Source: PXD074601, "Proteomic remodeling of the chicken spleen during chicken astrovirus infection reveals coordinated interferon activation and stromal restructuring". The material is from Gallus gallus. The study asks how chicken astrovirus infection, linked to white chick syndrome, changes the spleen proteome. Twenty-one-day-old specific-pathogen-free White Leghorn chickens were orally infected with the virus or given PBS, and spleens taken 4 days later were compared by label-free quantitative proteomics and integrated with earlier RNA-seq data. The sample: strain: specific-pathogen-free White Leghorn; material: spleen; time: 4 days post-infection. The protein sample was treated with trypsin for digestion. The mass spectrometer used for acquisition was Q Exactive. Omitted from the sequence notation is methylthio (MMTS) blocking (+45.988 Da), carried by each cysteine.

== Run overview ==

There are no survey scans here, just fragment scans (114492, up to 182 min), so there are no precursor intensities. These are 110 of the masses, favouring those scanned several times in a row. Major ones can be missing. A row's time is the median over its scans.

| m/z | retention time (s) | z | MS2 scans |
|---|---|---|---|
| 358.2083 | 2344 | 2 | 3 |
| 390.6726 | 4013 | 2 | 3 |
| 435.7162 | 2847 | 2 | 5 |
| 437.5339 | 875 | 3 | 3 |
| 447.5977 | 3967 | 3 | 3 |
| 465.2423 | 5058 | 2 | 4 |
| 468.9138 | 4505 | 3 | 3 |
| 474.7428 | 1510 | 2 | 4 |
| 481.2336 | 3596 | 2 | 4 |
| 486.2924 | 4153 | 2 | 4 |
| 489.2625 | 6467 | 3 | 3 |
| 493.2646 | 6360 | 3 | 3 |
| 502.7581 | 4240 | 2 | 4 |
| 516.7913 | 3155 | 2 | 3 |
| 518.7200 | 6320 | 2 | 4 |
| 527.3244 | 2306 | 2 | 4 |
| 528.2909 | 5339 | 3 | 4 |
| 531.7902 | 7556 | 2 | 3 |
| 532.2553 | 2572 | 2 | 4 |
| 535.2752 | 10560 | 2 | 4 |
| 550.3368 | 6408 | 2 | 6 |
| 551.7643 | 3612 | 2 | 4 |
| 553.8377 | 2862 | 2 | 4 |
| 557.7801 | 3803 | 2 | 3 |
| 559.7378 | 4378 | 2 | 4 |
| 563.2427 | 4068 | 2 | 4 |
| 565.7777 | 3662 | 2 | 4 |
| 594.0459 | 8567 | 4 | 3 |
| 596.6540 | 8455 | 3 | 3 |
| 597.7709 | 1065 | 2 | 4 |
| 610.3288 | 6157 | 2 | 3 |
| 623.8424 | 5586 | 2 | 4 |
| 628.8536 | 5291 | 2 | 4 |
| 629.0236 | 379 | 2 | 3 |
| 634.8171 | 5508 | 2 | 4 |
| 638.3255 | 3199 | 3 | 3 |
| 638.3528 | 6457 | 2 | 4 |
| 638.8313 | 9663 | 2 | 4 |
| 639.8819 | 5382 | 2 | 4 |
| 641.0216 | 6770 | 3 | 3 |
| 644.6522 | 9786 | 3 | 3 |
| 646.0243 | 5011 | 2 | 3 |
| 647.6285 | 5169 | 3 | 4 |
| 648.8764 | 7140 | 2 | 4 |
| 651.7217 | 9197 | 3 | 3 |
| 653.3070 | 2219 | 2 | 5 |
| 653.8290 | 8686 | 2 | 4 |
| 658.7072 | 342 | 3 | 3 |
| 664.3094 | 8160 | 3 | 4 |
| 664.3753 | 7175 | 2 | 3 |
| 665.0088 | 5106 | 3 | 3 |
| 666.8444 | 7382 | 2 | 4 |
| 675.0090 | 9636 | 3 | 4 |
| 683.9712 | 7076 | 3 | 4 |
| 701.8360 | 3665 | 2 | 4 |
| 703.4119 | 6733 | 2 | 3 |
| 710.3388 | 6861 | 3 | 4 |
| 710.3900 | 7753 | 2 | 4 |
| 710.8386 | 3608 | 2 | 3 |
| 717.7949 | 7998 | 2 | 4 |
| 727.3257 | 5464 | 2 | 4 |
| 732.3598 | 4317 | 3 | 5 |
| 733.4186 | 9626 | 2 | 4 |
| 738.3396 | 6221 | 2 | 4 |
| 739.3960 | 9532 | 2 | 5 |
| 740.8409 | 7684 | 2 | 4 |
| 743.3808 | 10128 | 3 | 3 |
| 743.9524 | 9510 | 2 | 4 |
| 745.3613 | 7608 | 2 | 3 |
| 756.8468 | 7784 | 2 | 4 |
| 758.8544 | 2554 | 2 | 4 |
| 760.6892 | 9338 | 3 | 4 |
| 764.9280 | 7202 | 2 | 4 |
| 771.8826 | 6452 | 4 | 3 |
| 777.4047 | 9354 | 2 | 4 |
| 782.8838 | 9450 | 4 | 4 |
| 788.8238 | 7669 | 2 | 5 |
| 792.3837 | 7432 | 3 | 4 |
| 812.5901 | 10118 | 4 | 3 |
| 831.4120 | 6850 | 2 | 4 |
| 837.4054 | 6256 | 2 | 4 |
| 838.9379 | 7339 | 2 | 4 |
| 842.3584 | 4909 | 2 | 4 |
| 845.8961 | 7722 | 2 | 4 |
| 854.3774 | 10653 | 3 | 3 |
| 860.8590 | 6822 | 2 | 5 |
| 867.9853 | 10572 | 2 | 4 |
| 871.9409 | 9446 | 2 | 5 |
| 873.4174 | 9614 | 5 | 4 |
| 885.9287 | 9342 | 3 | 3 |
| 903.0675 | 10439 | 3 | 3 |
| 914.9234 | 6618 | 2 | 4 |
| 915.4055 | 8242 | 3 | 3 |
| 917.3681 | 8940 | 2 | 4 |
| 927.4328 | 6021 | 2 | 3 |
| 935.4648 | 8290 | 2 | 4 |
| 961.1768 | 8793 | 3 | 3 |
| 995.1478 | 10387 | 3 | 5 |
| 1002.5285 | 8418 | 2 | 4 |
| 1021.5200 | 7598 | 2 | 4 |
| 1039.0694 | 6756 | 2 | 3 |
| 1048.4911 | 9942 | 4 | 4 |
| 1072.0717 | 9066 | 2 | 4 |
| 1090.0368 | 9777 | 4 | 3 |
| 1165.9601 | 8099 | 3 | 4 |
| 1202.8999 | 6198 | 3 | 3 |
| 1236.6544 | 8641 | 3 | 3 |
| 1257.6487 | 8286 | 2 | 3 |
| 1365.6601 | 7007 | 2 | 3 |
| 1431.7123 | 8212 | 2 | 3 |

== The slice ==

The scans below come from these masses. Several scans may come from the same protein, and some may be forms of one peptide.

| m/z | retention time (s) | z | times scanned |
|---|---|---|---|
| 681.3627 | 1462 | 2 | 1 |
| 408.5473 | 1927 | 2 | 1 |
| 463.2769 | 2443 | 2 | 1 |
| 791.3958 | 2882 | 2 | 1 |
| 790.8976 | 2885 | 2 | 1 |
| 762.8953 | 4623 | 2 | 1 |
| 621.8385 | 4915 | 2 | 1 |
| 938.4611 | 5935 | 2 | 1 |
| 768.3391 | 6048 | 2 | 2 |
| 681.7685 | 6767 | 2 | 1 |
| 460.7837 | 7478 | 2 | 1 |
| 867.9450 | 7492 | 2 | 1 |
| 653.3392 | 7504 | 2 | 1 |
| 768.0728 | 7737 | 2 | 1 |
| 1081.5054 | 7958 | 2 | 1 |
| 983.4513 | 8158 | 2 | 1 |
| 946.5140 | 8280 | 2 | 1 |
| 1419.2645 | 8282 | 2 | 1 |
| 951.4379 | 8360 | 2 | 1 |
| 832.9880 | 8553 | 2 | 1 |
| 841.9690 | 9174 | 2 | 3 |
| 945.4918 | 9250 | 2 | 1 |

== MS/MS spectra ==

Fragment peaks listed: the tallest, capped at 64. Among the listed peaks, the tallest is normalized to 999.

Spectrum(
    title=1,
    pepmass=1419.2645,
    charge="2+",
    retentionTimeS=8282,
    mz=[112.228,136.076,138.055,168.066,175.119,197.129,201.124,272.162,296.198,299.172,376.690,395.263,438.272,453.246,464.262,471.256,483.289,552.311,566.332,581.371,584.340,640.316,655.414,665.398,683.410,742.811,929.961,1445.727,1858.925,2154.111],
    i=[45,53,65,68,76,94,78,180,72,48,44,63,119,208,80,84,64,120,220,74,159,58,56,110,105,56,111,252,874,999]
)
Ions assigned:
mz,ion
2154.111,y22
1858.925,y19
1445.727,y14
566.332,b7-H2O
272.162,b3
584.340,b7
438.272,b5-H2O
929.961,y19²⁺
665.398,b8-H2O
683.410,b8
197.129,VP internal
464.262,y4
201.124,b2
175.119,y1
296.198,VPV internal
395.263,VPVV internal
655.414,a8
299.172,AAGV internal
Best candidate: SIAIAAGVPVVPGTSAPVATLGEAQDFAAR with an M+1 precursor
Assignment confidence: probable
Source protein: Pyruvate carboxylase (PYC, Q8JHF6)

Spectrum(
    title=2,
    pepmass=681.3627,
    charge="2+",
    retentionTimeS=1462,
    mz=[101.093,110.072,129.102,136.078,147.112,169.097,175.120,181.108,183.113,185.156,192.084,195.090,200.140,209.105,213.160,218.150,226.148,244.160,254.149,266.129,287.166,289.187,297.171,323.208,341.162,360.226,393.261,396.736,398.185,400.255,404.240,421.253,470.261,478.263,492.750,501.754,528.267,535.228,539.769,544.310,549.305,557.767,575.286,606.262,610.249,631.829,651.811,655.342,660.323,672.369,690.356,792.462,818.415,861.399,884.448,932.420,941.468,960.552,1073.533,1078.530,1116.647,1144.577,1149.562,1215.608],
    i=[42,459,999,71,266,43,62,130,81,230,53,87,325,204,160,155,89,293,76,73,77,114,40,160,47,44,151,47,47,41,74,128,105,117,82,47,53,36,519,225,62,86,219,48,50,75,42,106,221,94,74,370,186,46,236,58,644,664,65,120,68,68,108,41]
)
Ions assigned:
mz,ion
129.102,y1-H2O
941.468,y10
539.769,y11²⁺
110.072,imm H
200.140,y2-H2O
147.112,y1
884.448,y9
544.310,y6
575.286,y12²⁺
209.105,AH internal
818.415,b8
213.160,b2
218.150,y2
393.261,a4
181.108,AH-CO internal
421.253,b4
1078.530,y11
289.187,y3
1149.562,y12
655.342,y7-NH3
672.369,y7
492.750,b10-H2O²⁺
631.829,y13²⁺
690.356,b7
1144.577,b12
1073.533,b11
528.267,b11-H2O²⁺
501.754,b10²⁺
360.226,y4
1215.608,b13
Best candidate: VIAHGPDQPSAAAK
Assignment confidence: secure
Source protein: Pyruvate carboxylase (PYC, Q8JHF6)

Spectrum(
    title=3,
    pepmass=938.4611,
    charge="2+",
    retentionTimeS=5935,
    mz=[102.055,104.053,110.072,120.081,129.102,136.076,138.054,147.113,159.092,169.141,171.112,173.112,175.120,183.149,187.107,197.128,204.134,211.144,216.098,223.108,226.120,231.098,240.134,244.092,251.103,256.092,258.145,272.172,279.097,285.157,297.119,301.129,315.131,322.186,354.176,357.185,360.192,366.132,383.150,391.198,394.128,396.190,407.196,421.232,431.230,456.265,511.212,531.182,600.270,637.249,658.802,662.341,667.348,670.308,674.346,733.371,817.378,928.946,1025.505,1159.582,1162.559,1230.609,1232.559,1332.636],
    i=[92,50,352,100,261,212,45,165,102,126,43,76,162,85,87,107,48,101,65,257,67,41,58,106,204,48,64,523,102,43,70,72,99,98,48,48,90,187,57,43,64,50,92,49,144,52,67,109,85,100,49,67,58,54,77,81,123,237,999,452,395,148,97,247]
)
Ions assigned:
mz,ion
1025.505,y9
1162.559,y10
110.072,imm H
928.946,precursor-H2O²⁺
136.076,imm Y
175.120,y1
244.092,b2
120.081,imm F
315.131,b3
322.186,AIH internal
102.055,a1
600.270,b6
297.119,b3-H2O
511.212,b5-H2O
216.098,a2
396.190,b4-H2O
391.198,y3
285.157,NAV internal
Best candidate: ENAVDAIHPGYGFLSER with an M+1 precursor
Assignment confidence: favoured
Source protein: Pyruvate carboxylase (PYC, Q8JHF6), if the peptide is right

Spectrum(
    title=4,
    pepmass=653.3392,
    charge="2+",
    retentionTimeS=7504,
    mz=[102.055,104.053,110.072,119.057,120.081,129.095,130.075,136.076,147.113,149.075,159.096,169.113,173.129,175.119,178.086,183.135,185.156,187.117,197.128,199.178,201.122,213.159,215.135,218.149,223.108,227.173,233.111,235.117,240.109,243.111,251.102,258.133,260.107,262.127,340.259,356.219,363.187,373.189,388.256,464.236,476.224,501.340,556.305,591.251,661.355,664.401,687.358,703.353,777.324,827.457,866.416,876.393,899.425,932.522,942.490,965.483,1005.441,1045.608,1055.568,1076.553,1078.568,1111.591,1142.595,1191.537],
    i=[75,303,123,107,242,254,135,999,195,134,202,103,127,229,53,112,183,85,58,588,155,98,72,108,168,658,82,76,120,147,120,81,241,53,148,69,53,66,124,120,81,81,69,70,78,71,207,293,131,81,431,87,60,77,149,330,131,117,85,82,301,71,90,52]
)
Ions assigned:
mz,ion
136.076,imm Y
147.113,y1
223.108,a2
201.122,y2-NH3
942.490,y8
388.256,y4
251.102,b2
218.149,y2
1142.595,y10
1055.568,y9
827.457,y7
501.340,y5
664.401,y6
Best candidate: YSLDYYLGLAK
Assignment confidence: secure
Source protein: Pyruvate carboxylase (PYC, Q8JHF6)

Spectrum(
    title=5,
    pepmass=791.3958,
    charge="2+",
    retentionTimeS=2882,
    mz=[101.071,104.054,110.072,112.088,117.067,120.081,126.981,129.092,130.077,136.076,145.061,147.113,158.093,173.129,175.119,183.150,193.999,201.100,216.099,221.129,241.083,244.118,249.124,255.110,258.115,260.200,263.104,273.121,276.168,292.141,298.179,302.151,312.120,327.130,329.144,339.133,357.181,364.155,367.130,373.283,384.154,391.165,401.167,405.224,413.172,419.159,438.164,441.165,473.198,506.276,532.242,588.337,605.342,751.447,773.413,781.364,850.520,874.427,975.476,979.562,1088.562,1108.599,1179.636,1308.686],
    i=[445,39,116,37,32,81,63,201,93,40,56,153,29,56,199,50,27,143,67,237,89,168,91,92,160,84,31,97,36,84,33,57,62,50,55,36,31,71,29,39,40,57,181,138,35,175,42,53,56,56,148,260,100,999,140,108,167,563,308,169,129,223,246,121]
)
Ions assigned:
mz,ion
751.447,y7
101.071,imm Q
1179.636,y11
1108.599,y10
979.562,y9
850.520,y8
147.113,y1
405.224,PGHI internal
1308.686,y12
110.072,imm H
605.342,PGHITV internal
273.121,b3
255.110,b3-H2O
292.141,PGH internal
473.198,b5
506.276,PGHIT internal
145.061,b2
329.144,QEA internal
384.154,b4-H2O
117.067,a2
Best candidate: GSQEAEEVPGHITVK with an M+1 precursor
Assignment confidence: probable
Source protein: Calpain 6 (CAPN6, A0A8V0YSC4)

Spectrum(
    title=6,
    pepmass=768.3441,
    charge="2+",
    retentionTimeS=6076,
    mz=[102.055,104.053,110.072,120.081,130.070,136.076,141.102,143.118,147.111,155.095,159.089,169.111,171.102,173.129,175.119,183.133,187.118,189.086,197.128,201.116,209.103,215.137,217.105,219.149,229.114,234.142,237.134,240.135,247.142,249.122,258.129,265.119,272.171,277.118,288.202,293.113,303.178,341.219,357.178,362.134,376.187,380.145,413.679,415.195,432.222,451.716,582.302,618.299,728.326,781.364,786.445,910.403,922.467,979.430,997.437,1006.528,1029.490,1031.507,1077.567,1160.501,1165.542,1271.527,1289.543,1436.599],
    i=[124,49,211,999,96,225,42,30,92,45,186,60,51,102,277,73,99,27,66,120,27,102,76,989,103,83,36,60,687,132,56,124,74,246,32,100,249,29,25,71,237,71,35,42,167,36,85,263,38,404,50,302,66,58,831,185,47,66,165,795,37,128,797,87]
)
Ions assigned:
mz,ion
120.081,imm F
219.149,a2
997.437,y8
1289.543,y10
1160.501,y9
247.142,b2
781.364,y6
910.403,y7
175.119,y1
618.299,y5
303.178,y3
277.118,FE internal
376.187,b3
136.076,imm Y
432.222,y4
249.122,FE-CO internal
1271.527,y10-H2O
102.055,imm E
265.119,EY-CO internal
293.113,EY internal
1436.599,y11
380.145,EYS internal
362.134,EYS-H2O internal
979.430,y8-H2O
415.195,y4-NH3
Best candidate: VFEYSEYWEGAR
Assignment confidence: secure
Source protein: Pyruvate carboxylase (PYC, Q8JHF6)

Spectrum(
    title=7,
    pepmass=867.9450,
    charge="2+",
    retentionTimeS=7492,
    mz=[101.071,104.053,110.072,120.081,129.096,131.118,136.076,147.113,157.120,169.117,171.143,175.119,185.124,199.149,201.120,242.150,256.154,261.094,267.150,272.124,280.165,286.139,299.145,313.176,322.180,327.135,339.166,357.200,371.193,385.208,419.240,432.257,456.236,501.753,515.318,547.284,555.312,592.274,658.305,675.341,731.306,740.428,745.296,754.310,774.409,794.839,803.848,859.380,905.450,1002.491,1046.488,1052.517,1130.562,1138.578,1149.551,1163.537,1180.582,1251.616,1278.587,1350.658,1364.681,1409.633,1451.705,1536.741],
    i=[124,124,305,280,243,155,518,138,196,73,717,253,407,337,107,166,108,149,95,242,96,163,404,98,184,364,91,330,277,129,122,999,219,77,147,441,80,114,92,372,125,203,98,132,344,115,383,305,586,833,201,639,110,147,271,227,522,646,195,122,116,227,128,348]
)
Ions assigned:
mz,ion
432.257,y4
1251.616,y11
1052.517,y9
905.450,y8
1180.582,y10
547.284,y5
675.341,y6
1536.741,y14
774.409,y7
120.081,imm F
371.193,b4
175.119,y1
272.124,VGD internal
1163.537,y10-NH3
286.139,GDL internal
385.208,VGDL internal
101.071,imm Q
104.053,imm M
555.312,b6
Best candidate: VVGDLAQFMVQN(+0.98)GLSR
Assignment confidence: secure
Source protein: Pyruvate carboxylase (PYC, Q8JHF6)

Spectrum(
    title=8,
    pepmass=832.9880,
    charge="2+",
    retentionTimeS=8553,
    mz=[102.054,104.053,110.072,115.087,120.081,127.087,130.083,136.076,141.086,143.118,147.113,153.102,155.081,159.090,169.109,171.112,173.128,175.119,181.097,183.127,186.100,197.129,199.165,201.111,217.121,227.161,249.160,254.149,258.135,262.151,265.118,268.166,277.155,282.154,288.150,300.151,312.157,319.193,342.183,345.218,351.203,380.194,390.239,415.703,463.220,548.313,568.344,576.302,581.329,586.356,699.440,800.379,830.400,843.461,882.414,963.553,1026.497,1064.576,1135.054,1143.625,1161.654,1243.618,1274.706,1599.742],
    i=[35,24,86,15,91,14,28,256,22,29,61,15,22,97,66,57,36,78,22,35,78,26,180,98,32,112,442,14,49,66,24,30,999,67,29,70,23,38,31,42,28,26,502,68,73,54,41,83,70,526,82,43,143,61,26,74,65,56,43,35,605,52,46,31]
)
Ions assigned:
mz,ion
277.155,b2
1161.654,y11
586.356,y6
390.239,b3
249.160,a2
136.076,imm Y
576.302,PTTYL internal
699.440,y7
963.553,y9
463.220,PTTY internal
581.329,y11²⁺
147.113,y1
171.112,GI internal
568.344,y6-H2O
268.166,LPG internal
143.118,GI-CO internal
265.118,TY internal
155.081,PG internal
127.087,PG-CO internal
Best candidate: YILIPTTYLPGITAK with an M+1 precursor
Assignment confidence: secure
Source protein: Calpain 6 (CAPN6, A0A8V0YSC4)

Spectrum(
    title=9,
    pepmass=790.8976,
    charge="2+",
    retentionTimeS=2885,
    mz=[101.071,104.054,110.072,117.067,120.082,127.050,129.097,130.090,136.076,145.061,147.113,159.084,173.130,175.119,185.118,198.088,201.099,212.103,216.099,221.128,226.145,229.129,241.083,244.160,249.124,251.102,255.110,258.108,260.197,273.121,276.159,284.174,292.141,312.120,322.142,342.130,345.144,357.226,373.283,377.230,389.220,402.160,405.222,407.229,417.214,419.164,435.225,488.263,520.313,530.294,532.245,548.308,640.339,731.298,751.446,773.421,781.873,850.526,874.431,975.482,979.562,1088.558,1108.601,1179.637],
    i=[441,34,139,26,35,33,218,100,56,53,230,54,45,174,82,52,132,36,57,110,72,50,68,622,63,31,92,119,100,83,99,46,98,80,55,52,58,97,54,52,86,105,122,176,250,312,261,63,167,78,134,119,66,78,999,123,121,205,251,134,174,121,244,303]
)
Ions assigned:
mz,ion
751.446,y7
101.071,imm Q
1179.637,y11
1108.601,y10
147.113,y1
850.526,y8
979.562,y9
110.072,imm H
405.222,PGHI internal
402.160,b4
292.141,PGH internal
255.110,b3-H2O
273.121,b3
731.298,b7
345.144,SQE internal
145.061,b2
127.050,b2-H2O
117.067,a2
Best candidate: GSQEAEEVPGHITVK
Assignment confidence: secure
Source protein: Calpain 6 (CAPN6, A0A8V0YSC4)

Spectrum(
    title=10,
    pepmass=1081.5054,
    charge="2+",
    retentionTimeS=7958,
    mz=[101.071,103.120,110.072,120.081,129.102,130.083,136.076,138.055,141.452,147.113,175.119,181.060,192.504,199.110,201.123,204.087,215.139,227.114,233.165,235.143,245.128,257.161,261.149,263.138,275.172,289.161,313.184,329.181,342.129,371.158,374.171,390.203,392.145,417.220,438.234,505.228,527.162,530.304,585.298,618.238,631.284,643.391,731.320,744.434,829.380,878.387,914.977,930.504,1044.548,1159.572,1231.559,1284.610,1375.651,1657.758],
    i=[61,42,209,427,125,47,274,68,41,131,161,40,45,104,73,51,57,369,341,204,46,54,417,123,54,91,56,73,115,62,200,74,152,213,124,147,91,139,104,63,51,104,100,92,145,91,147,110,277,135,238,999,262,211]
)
Ions assigned:
mz,ion
1284.610,y11
120.081,imm F
233.165,a2
136.076,imm Y
1657.758,y14
374.171,PEF internal
392.145,FED internal
505.228,b4
829.380,y14²⁺
147.113,y1
129.102,y1-H2O
438.234,y3
342.129,EDP internal
585.298,y4
731.320,b6
878.387,b7
390.203,b3
371.158,PASD internal
101.071,imm Q
275.172,y2
257.161,y2-H2O
Best candidate: LFEDPEFPASDESLFYQK
Assignment confidence: probable
Source protein: Calpain 6 (CAPN6, A0A8V0YSC4)

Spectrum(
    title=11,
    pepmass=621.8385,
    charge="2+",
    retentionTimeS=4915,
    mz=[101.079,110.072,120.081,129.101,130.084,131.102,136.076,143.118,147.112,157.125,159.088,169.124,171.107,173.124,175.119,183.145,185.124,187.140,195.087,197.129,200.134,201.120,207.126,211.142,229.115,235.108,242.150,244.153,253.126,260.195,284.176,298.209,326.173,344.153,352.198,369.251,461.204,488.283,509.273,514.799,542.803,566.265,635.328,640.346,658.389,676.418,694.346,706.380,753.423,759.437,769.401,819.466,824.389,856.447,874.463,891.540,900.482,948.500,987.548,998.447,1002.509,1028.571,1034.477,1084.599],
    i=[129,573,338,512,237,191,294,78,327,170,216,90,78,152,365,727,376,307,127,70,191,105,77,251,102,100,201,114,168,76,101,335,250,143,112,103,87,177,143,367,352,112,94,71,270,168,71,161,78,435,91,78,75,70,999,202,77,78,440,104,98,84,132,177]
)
Ions assigned:
mz,ion
874.463,y8
987.548,y9
759.437,y7
175.119,y1
542.803,y10²⁺
658.389,y6
326.173,PLD internal
242.150,GIA internal
488.283,y4
1084.599,y10
856.447,y8-H2O
Best candidate: GTPLDTGIALER
Assignment confidence: secure
Source protein: Pyruvate carboxylase (PYC, Q8JHF6)

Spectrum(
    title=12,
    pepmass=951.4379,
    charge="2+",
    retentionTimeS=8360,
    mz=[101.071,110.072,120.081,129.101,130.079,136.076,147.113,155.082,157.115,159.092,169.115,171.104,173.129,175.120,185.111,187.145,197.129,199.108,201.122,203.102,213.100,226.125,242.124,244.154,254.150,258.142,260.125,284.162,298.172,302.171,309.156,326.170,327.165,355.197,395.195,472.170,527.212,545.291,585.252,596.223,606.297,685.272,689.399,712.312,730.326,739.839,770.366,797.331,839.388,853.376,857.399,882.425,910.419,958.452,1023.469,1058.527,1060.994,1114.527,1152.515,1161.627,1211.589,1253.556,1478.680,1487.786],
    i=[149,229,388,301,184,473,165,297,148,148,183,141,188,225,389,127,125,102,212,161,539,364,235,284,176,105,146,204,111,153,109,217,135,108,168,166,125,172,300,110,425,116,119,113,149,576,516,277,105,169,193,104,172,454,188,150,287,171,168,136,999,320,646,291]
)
Ions assigned:
mz,ion
1478.680,y13
739.839,y13²⁺
136.076,imm Y
1253.556,y11
175.120,y1
1023.469,y9
853.376,y7
1152.515,y10
203.102,b2
101.071,imm Q
260.125,b3
327.165,PQT internal
309.156,PQT-H2O internal
Best candidate: TTGYPQTEGLLGDCMIR with an M+1 precursor
Assignment confidence: secure
Source protein: Endophilin-A3 (SH3GL3, Q8AXU9)

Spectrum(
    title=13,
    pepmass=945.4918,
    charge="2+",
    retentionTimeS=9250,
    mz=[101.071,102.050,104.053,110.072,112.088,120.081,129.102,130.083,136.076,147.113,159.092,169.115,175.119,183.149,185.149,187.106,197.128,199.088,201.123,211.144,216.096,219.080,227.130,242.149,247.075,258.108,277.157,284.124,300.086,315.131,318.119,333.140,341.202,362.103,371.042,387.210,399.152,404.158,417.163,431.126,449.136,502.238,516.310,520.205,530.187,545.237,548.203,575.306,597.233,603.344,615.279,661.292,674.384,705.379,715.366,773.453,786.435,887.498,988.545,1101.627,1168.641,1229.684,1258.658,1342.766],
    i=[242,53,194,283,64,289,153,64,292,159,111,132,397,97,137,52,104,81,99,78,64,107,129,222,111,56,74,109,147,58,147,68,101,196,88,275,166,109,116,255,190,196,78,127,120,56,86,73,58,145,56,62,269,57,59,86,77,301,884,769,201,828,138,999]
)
Ions assigned:
mz,ion
1342.766,y12
988.545,y9
1229.684,y11
1101.627,y10
175.119,y1
887.498,y8
674.384,y6
431.126,b4-H2O
101.071,imm Q
242.149,LQ internal
362.103,b3
104.053,imm M
449.136,b4
603.344,y5
520.205,a5
530.187,b5-H2O
417.163,DDSV internal
247.075,b2
219.080,a2
548.203,b5
773.453,y7
516.310,y4
112.088,imm R-NH3
661.292,b6
187.106,SV internal
Best candidate: MDDSVLQLTNVASELVR
Assignment confidence: probable
Source protein: Sorting nexin (SNX33, A0A1D5PC37)

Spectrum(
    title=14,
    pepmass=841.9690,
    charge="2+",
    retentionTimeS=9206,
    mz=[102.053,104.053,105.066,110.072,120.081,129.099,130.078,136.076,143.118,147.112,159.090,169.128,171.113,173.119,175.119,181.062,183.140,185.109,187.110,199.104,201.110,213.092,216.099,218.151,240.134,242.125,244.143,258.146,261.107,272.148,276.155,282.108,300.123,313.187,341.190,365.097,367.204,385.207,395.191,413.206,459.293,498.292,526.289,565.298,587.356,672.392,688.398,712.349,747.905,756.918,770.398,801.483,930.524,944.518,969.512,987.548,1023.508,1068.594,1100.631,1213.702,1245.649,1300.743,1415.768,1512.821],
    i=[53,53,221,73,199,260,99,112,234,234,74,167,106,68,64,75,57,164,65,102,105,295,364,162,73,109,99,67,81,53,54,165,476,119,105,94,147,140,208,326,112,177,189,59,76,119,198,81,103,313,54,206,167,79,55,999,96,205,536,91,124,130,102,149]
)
Ions assigned:
mz,ion
756.918,y13²⁺
147.112,y1
143.118,a2
801.483,y7
930.524,y8
1512.821,y13
171.113,b2
747.905,y13-H2O²⁺
258.146,y2-H2O
276.155,y2
102.053,imm E
Best candidate: LGKIPDEEVKQAVEK
Assignment confidence: uncertain
Source protein: Endophilin-A3 (SH3GL3, Q8AXU9), if the peptide is right

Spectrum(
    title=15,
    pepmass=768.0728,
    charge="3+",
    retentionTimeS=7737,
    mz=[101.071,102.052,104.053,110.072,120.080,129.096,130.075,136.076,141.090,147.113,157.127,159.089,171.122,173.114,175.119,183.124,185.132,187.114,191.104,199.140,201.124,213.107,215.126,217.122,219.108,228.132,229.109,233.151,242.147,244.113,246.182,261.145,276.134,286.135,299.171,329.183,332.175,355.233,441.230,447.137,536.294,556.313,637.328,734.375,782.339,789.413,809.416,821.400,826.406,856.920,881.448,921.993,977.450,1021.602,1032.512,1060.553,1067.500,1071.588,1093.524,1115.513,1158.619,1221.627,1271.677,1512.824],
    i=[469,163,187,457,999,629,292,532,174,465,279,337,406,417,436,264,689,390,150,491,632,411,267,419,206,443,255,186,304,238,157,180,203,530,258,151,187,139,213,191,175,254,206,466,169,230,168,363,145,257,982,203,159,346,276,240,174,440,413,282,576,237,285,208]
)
Ions assigned:
mz,ion
120.080,imm F
201.124,a2
1158.619,y10
136.076,imm Y
286.135,b3
101.071,imm Q
147.113,y1
110.072,imm H
1071.588,y9
242.147,GAL internal
1271.677,y11
1512.824,y14
536.294,y9²⁺
246.182,y2
355.233,GALI internal
Best candidate: LDGASAFQGALISPHYDSLLVK
Assignment confidence: probable
Source protein: Pyruvate carboxylase (PYC, Q8JHF6)

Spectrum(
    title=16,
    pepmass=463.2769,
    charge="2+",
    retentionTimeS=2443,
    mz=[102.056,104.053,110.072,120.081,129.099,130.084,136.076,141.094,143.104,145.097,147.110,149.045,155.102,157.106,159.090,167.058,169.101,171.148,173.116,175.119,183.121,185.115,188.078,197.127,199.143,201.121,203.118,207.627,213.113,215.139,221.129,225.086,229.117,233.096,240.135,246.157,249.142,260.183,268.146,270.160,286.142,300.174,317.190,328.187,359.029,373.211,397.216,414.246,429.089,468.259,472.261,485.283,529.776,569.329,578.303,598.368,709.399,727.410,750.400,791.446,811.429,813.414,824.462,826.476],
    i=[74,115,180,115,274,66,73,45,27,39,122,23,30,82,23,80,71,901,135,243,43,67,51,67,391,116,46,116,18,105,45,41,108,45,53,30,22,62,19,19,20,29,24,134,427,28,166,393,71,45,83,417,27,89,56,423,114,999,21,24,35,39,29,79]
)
Ions assigned:
mz,ion
727.410,y7
171.148,a2
598.368,y6
485.283,y5
414.246,y4
199.143,b2
175.119,y1
397.216,y4-NH3
328.187,b3
207.627,y4²⁺
709.399,y7-H2O
229.117,VE internal
826.476,y8
102.056,imm E
240.135,APA internal
468.259,y5-NH3
246.157,y2
317.190,y3
Best candidate: VVEIAPAAR
Assignment confidence: secure
Source protein: Pyruvate carboxylase (PYC, Q8JHF6)

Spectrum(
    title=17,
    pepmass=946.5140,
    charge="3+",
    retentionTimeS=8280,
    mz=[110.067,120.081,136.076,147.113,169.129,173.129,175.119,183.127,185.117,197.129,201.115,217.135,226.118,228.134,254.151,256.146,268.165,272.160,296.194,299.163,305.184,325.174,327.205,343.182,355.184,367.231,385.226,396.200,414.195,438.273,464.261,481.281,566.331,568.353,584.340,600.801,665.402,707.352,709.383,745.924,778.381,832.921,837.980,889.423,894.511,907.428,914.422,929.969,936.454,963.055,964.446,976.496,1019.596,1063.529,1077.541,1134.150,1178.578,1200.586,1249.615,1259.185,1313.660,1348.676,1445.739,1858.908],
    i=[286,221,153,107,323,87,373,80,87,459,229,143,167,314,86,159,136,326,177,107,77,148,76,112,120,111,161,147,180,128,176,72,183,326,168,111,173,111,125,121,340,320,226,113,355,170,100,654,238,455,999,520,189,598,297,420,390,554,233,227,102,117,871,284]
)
Ions assigned:
mz,ion
964.446,y9
1445.739,y14
929.969,y19²⁺
197.129,VP internal
1178.578,y11
175.119,y1
778.381,y7
272.160,b3
228.134,AGV internal
1077.541,y10
1858.908,y19
1249.615,y12
120.081,imm F
566.331,b7-H2O
414.195,PGTSA internal
296.194,VPV internal
464.261,y4
665.402,b8-H2O
907.428,y8
584.340,b7
268.165,APV internal
438.273,b5-H2O
1348.676,y13
889.423,y8-H2O
367.231,b4-H2O
707.352,y6
173.129,a2
254.151,b3-H2O
327.205,AIAA internal
Best candidate: SIAIAAGVPVVPGTSAPVATLGEAQDFAAR with an M+1 precursor
Assignment confidence: probable
Source protein: Pyruvate carboxylase (PYC, Q8JHF6)

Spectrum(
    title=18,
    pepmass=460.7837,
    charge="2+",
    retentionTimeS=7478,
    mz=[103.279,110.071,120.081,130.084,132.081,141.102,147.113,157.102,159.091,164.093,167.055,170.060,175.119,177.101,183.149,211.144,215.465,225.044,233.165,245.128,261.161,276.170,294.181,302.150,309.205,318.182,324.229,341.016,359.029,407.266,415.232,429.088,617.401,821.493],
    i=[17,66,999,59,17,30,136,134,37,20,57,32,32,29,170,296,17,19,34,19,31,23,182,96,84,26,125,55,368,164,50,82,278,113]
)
Ions assigned:
mz,ion
120.081,imm F
211.144,PI internal
617.401,y5
294.181,y2
183.149,PI-CO internal
407.266,y3
147.113,y1
324.229,PII internal
821.493,y7
302.150,GFP internal
309.205,y5²⁺
415.232,GFPI internal
233.165,IF-CO internal
261.161,IF internal
276.170,a3
245.128,FP internal
Best candidate: VGFPIIFK
Assignment confidence: probable
Source protein: Pyruvate carboxylase (PYC, Q8JHF6)

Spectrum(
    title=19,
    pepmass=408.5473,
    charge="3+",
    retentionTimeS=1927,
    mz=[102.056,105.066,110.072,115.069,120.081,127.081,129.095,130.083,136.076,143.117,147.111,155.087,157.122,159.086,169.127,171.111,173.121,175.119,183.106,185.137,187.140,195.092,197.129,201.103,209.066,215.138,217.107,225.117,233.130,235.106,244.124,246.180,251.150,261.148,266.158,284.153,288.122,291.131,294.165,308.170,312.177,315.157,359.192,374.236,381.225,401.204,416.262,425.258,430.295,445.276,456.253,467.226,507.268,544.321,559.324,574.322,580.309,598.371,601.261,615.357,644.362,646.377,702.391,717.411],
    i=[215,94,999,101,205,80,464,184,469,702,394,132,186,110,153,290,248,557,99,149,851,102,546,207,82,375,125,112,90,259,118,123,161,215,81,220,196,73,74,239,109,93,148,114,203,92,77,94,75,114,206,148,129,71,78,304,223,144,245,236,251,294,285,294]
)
Ions assigned:
mz,ion
110.072,imm H
175.119,y1
136.076,imm Y
580.309,y4
102.056,imm E
467.226,y3
359.192,y5²⁺
507.268,b5
Best candidate: HGNVVHLYER
Assignment confidence: probable
Source protein: Pyruvate carboxylase (PYC, Q8JHF6)

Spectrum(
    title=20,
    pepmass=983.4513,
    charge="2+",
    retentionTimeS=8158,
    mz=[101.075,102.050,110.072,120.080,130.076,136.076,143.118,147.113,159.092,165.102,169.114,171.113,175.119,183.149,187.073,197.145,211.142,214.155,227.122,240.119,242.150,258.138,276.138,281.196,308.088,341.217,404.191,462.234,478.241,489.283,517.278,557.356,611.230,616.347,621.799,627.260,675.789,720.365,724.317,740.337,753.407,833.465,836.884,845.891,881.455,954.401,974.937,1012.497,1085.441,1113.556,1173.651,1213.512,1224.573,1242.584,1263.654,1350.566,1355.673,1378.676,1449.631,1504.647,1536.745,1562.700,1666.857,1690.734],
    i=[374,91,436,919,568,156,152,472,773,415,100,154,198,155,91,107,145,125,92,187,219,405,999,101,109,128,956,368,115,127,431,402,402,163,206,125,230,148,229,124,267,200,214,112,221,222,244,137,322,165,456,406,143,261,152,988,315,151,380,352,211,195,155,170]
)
Ions assigned:
mz,ion
276.138,b2
1350.566,y10
404.191,b3
120.080,imm F
159.092,imm W
147.113,y1
110.072,imm H
517.278,b4
1213.512,y9
611.230,y4
1449.631,y11
462.234,y3
1504.647,b12
1085.441,y8
1355.673,b11
753.407,b6
1242.584,b10
974.937,precursor-NH3²⁺
675.789,y10²⁺
724.317,y5
954.401,y7
881.455,b7
242.150,QL internal
836.884,b13-H2O²⁺
621.799,b10²⁺
1562.700,y12
1690.734,b13
1113.556,b9
616.347,b5
1224.573,b10-H2O
1012.497,b8
341.217,QLV internal
489.283,a4
214.155,QL-CO internal
845.891,b13²⁺
Best candidate: FQQLVHQMTELCWEK
Assignment confidence: secure
Source protein: Mitochondrial import inner membrane translocase subunit (TIMM8A, F1NIC5)

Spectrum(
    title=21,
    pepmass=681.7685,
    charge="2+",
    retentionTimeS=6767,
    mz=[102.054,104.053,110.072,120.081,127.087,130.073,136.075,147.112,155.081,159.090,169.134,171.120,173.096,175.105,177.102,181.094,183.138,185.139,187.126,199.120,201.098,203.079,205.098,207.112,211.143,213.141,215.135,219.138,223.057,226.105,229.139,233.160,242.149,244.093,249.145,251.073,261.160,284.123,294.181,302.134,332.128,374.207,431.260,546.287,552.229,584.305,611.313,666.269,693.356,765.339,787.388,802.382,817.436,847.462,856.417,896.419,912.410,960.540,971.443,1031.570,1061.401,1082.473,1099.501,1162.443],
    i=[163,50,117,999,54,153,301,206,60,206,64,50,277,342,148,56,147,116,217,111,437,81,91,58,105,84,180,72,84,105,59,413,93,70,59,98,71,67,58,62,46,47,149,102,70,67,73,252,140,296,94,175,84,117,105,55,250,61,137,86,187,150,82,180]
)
Ions assigned:
mz,ion
120.081,imm F
765.339,y6
666.269,y5
912.410,y7
1061.401,y8
1162.443,y9
102.054,imm E
552.229,y4
284.123,b3-H2O
302.134,b3
Best candidate: AETCFVNCVER
Assignment confidence: secure
Source protein: Mitochondrial import inner membrane translocase subunit (TIMM8A, F1NIC5)
Another precursor seems to contribute: FLQDYFDGNLK (2+, m/z 680.33): y1 147.112, b2 261.160, y4 431.260, y5 546.287, y6 693.356, y7 856.417, y8 971.443, y9 1099.501

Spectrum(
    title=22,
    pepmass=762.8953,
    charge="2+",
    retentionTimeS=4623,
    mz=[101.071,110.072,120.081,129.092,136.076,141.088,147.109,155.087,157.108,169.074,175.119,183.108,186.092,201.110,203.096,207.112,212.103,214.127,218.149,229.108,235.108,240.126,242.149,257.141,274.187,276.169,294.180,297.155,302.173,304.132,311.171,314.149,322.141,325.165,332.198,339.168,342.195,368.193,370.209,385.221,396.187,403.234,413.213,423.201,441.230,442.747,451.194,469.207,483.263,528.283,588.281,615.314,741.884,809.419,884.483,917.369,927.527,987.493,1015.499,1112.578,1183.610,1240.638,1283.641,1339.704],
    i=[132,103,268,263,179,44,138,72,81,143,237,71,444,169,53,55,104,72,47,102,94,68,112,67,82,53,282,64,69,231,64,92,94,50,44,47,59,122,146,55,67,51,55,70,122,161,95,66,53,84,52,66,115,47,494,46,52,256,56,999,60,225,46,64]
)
Ions assigned:
mz,ion
1112.578,y10
884.483,y8
175.119,y1
1240.638,y12
442.747,y8²⁺
101.071,imm Q
274.187,y2
157.108,y1-H2O
396.187,b5-NH3
1339.704,y13
1183.610,y11
413.213,b5
385.221,y3-H2O
403.234,y3
Best candidate: GQVGAPMPGEVVEVR
Assignment confidence: secure
Source protein: Pyruvate carboxylase (PYC, Q8JHF6)

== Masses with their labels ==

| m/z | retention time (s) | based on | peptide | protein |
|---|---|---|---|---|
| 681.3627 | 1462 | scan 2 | VIAHGPDQPSAAAK | PYC |
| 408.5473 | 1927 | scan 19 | HGNVVHLYER | PYC |
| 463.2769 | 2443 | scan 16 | VVEIAPAAR | PYC |
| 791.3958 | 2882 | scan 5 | GSQEAEEVPGHITVK with an M+1 precursor | CAPN6 |
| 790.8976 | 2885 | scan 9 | GSQEAEEVPGHITVK | CAPN6 |
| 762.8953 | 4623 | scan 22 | GQVGAPMPGEVVEVR | PYC |
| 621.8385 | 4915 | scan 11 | GTPLDTGIALER | PYC |
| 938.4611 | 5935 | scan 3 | ENAVDAIHPGYGFLSER with an M+1 precursor (uncertain) | PYC, if the peptide is right |
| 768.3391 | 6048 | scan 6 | VFEYSEYWEGAR | PYC |
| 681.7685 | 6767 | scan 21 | AETCFVNCVER | TIMM8A |
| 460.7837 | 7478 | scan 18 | VGFPIIFK | PYC |
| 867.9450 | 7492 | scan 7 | VVGDLAQFMVQN(+0.98)GLSR | PYC |
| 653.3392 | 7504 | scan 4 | YSLDYYLGLAK | PYC |
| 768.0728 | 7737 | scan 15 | LDGASAFQGALISPHYDSLLVK | PYC |
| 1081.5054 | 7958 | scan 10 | LFEDPEFPASDESLFYQK | CAPN6 |
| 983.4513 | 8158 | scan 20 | FQQLVHQMTELCWEK | TIMM8A |
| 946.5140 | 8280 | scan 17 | SIAIAAGVPVVPGTSAPVATLGEAQDFAAR with an M+1 precursor | PYC |
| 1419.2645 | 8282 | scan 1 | SIAIAAGVPVVPGTSAPVATLGEAQDFAAR with an M+1 precursor | PYC |
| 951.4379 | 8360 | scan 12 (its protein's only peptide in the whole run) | TTGYPQTEGLLGDCMIR with an M+1 precursor | SH3GL3 (rests on one peptide) |
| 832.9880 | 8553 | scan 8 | YILIPTTYLPGITAK with an M+1 precursor | CAPN6 |
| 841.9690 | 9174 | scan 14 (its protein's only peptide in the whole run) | LGKIPDEEVKQAVEK (only a guess) | SH3GL3, if the peptide is right (rests on one peptide) |
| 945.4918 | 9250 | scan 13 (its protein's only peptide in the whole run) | MDDSVLQLTNVASELVR | SNX33 (rests on one peptide) |

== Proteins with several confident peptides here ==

- Scans 1, 2, 4, 6, 7, 11, 15, 16, 17, 18, 19 and 22: 11 peptides of Pyruvate carboxylase (PYC, Q8JHF6). These scans cover residues 157-194, 254-263, 274-282, 407-442, 718-728, 819-842, 913-928 and 1110-1124 of its 1178 residues. Scan 3 may belong here too.
- Scans 5, 8, 9 and 10: 3 peptides of Calpain 6 (CAPN6, A0A8V0YSC4). These scans cover residues 26-43, 470-484 and 620-634 of its 644 residues.
- Scans 20 and 21: 2 peptides of Mitochondrial import inner membrane translocase subunit (TIMM8A, F1NIC5). These scans cover residues 29-43 and 56-66 of its 94 residues.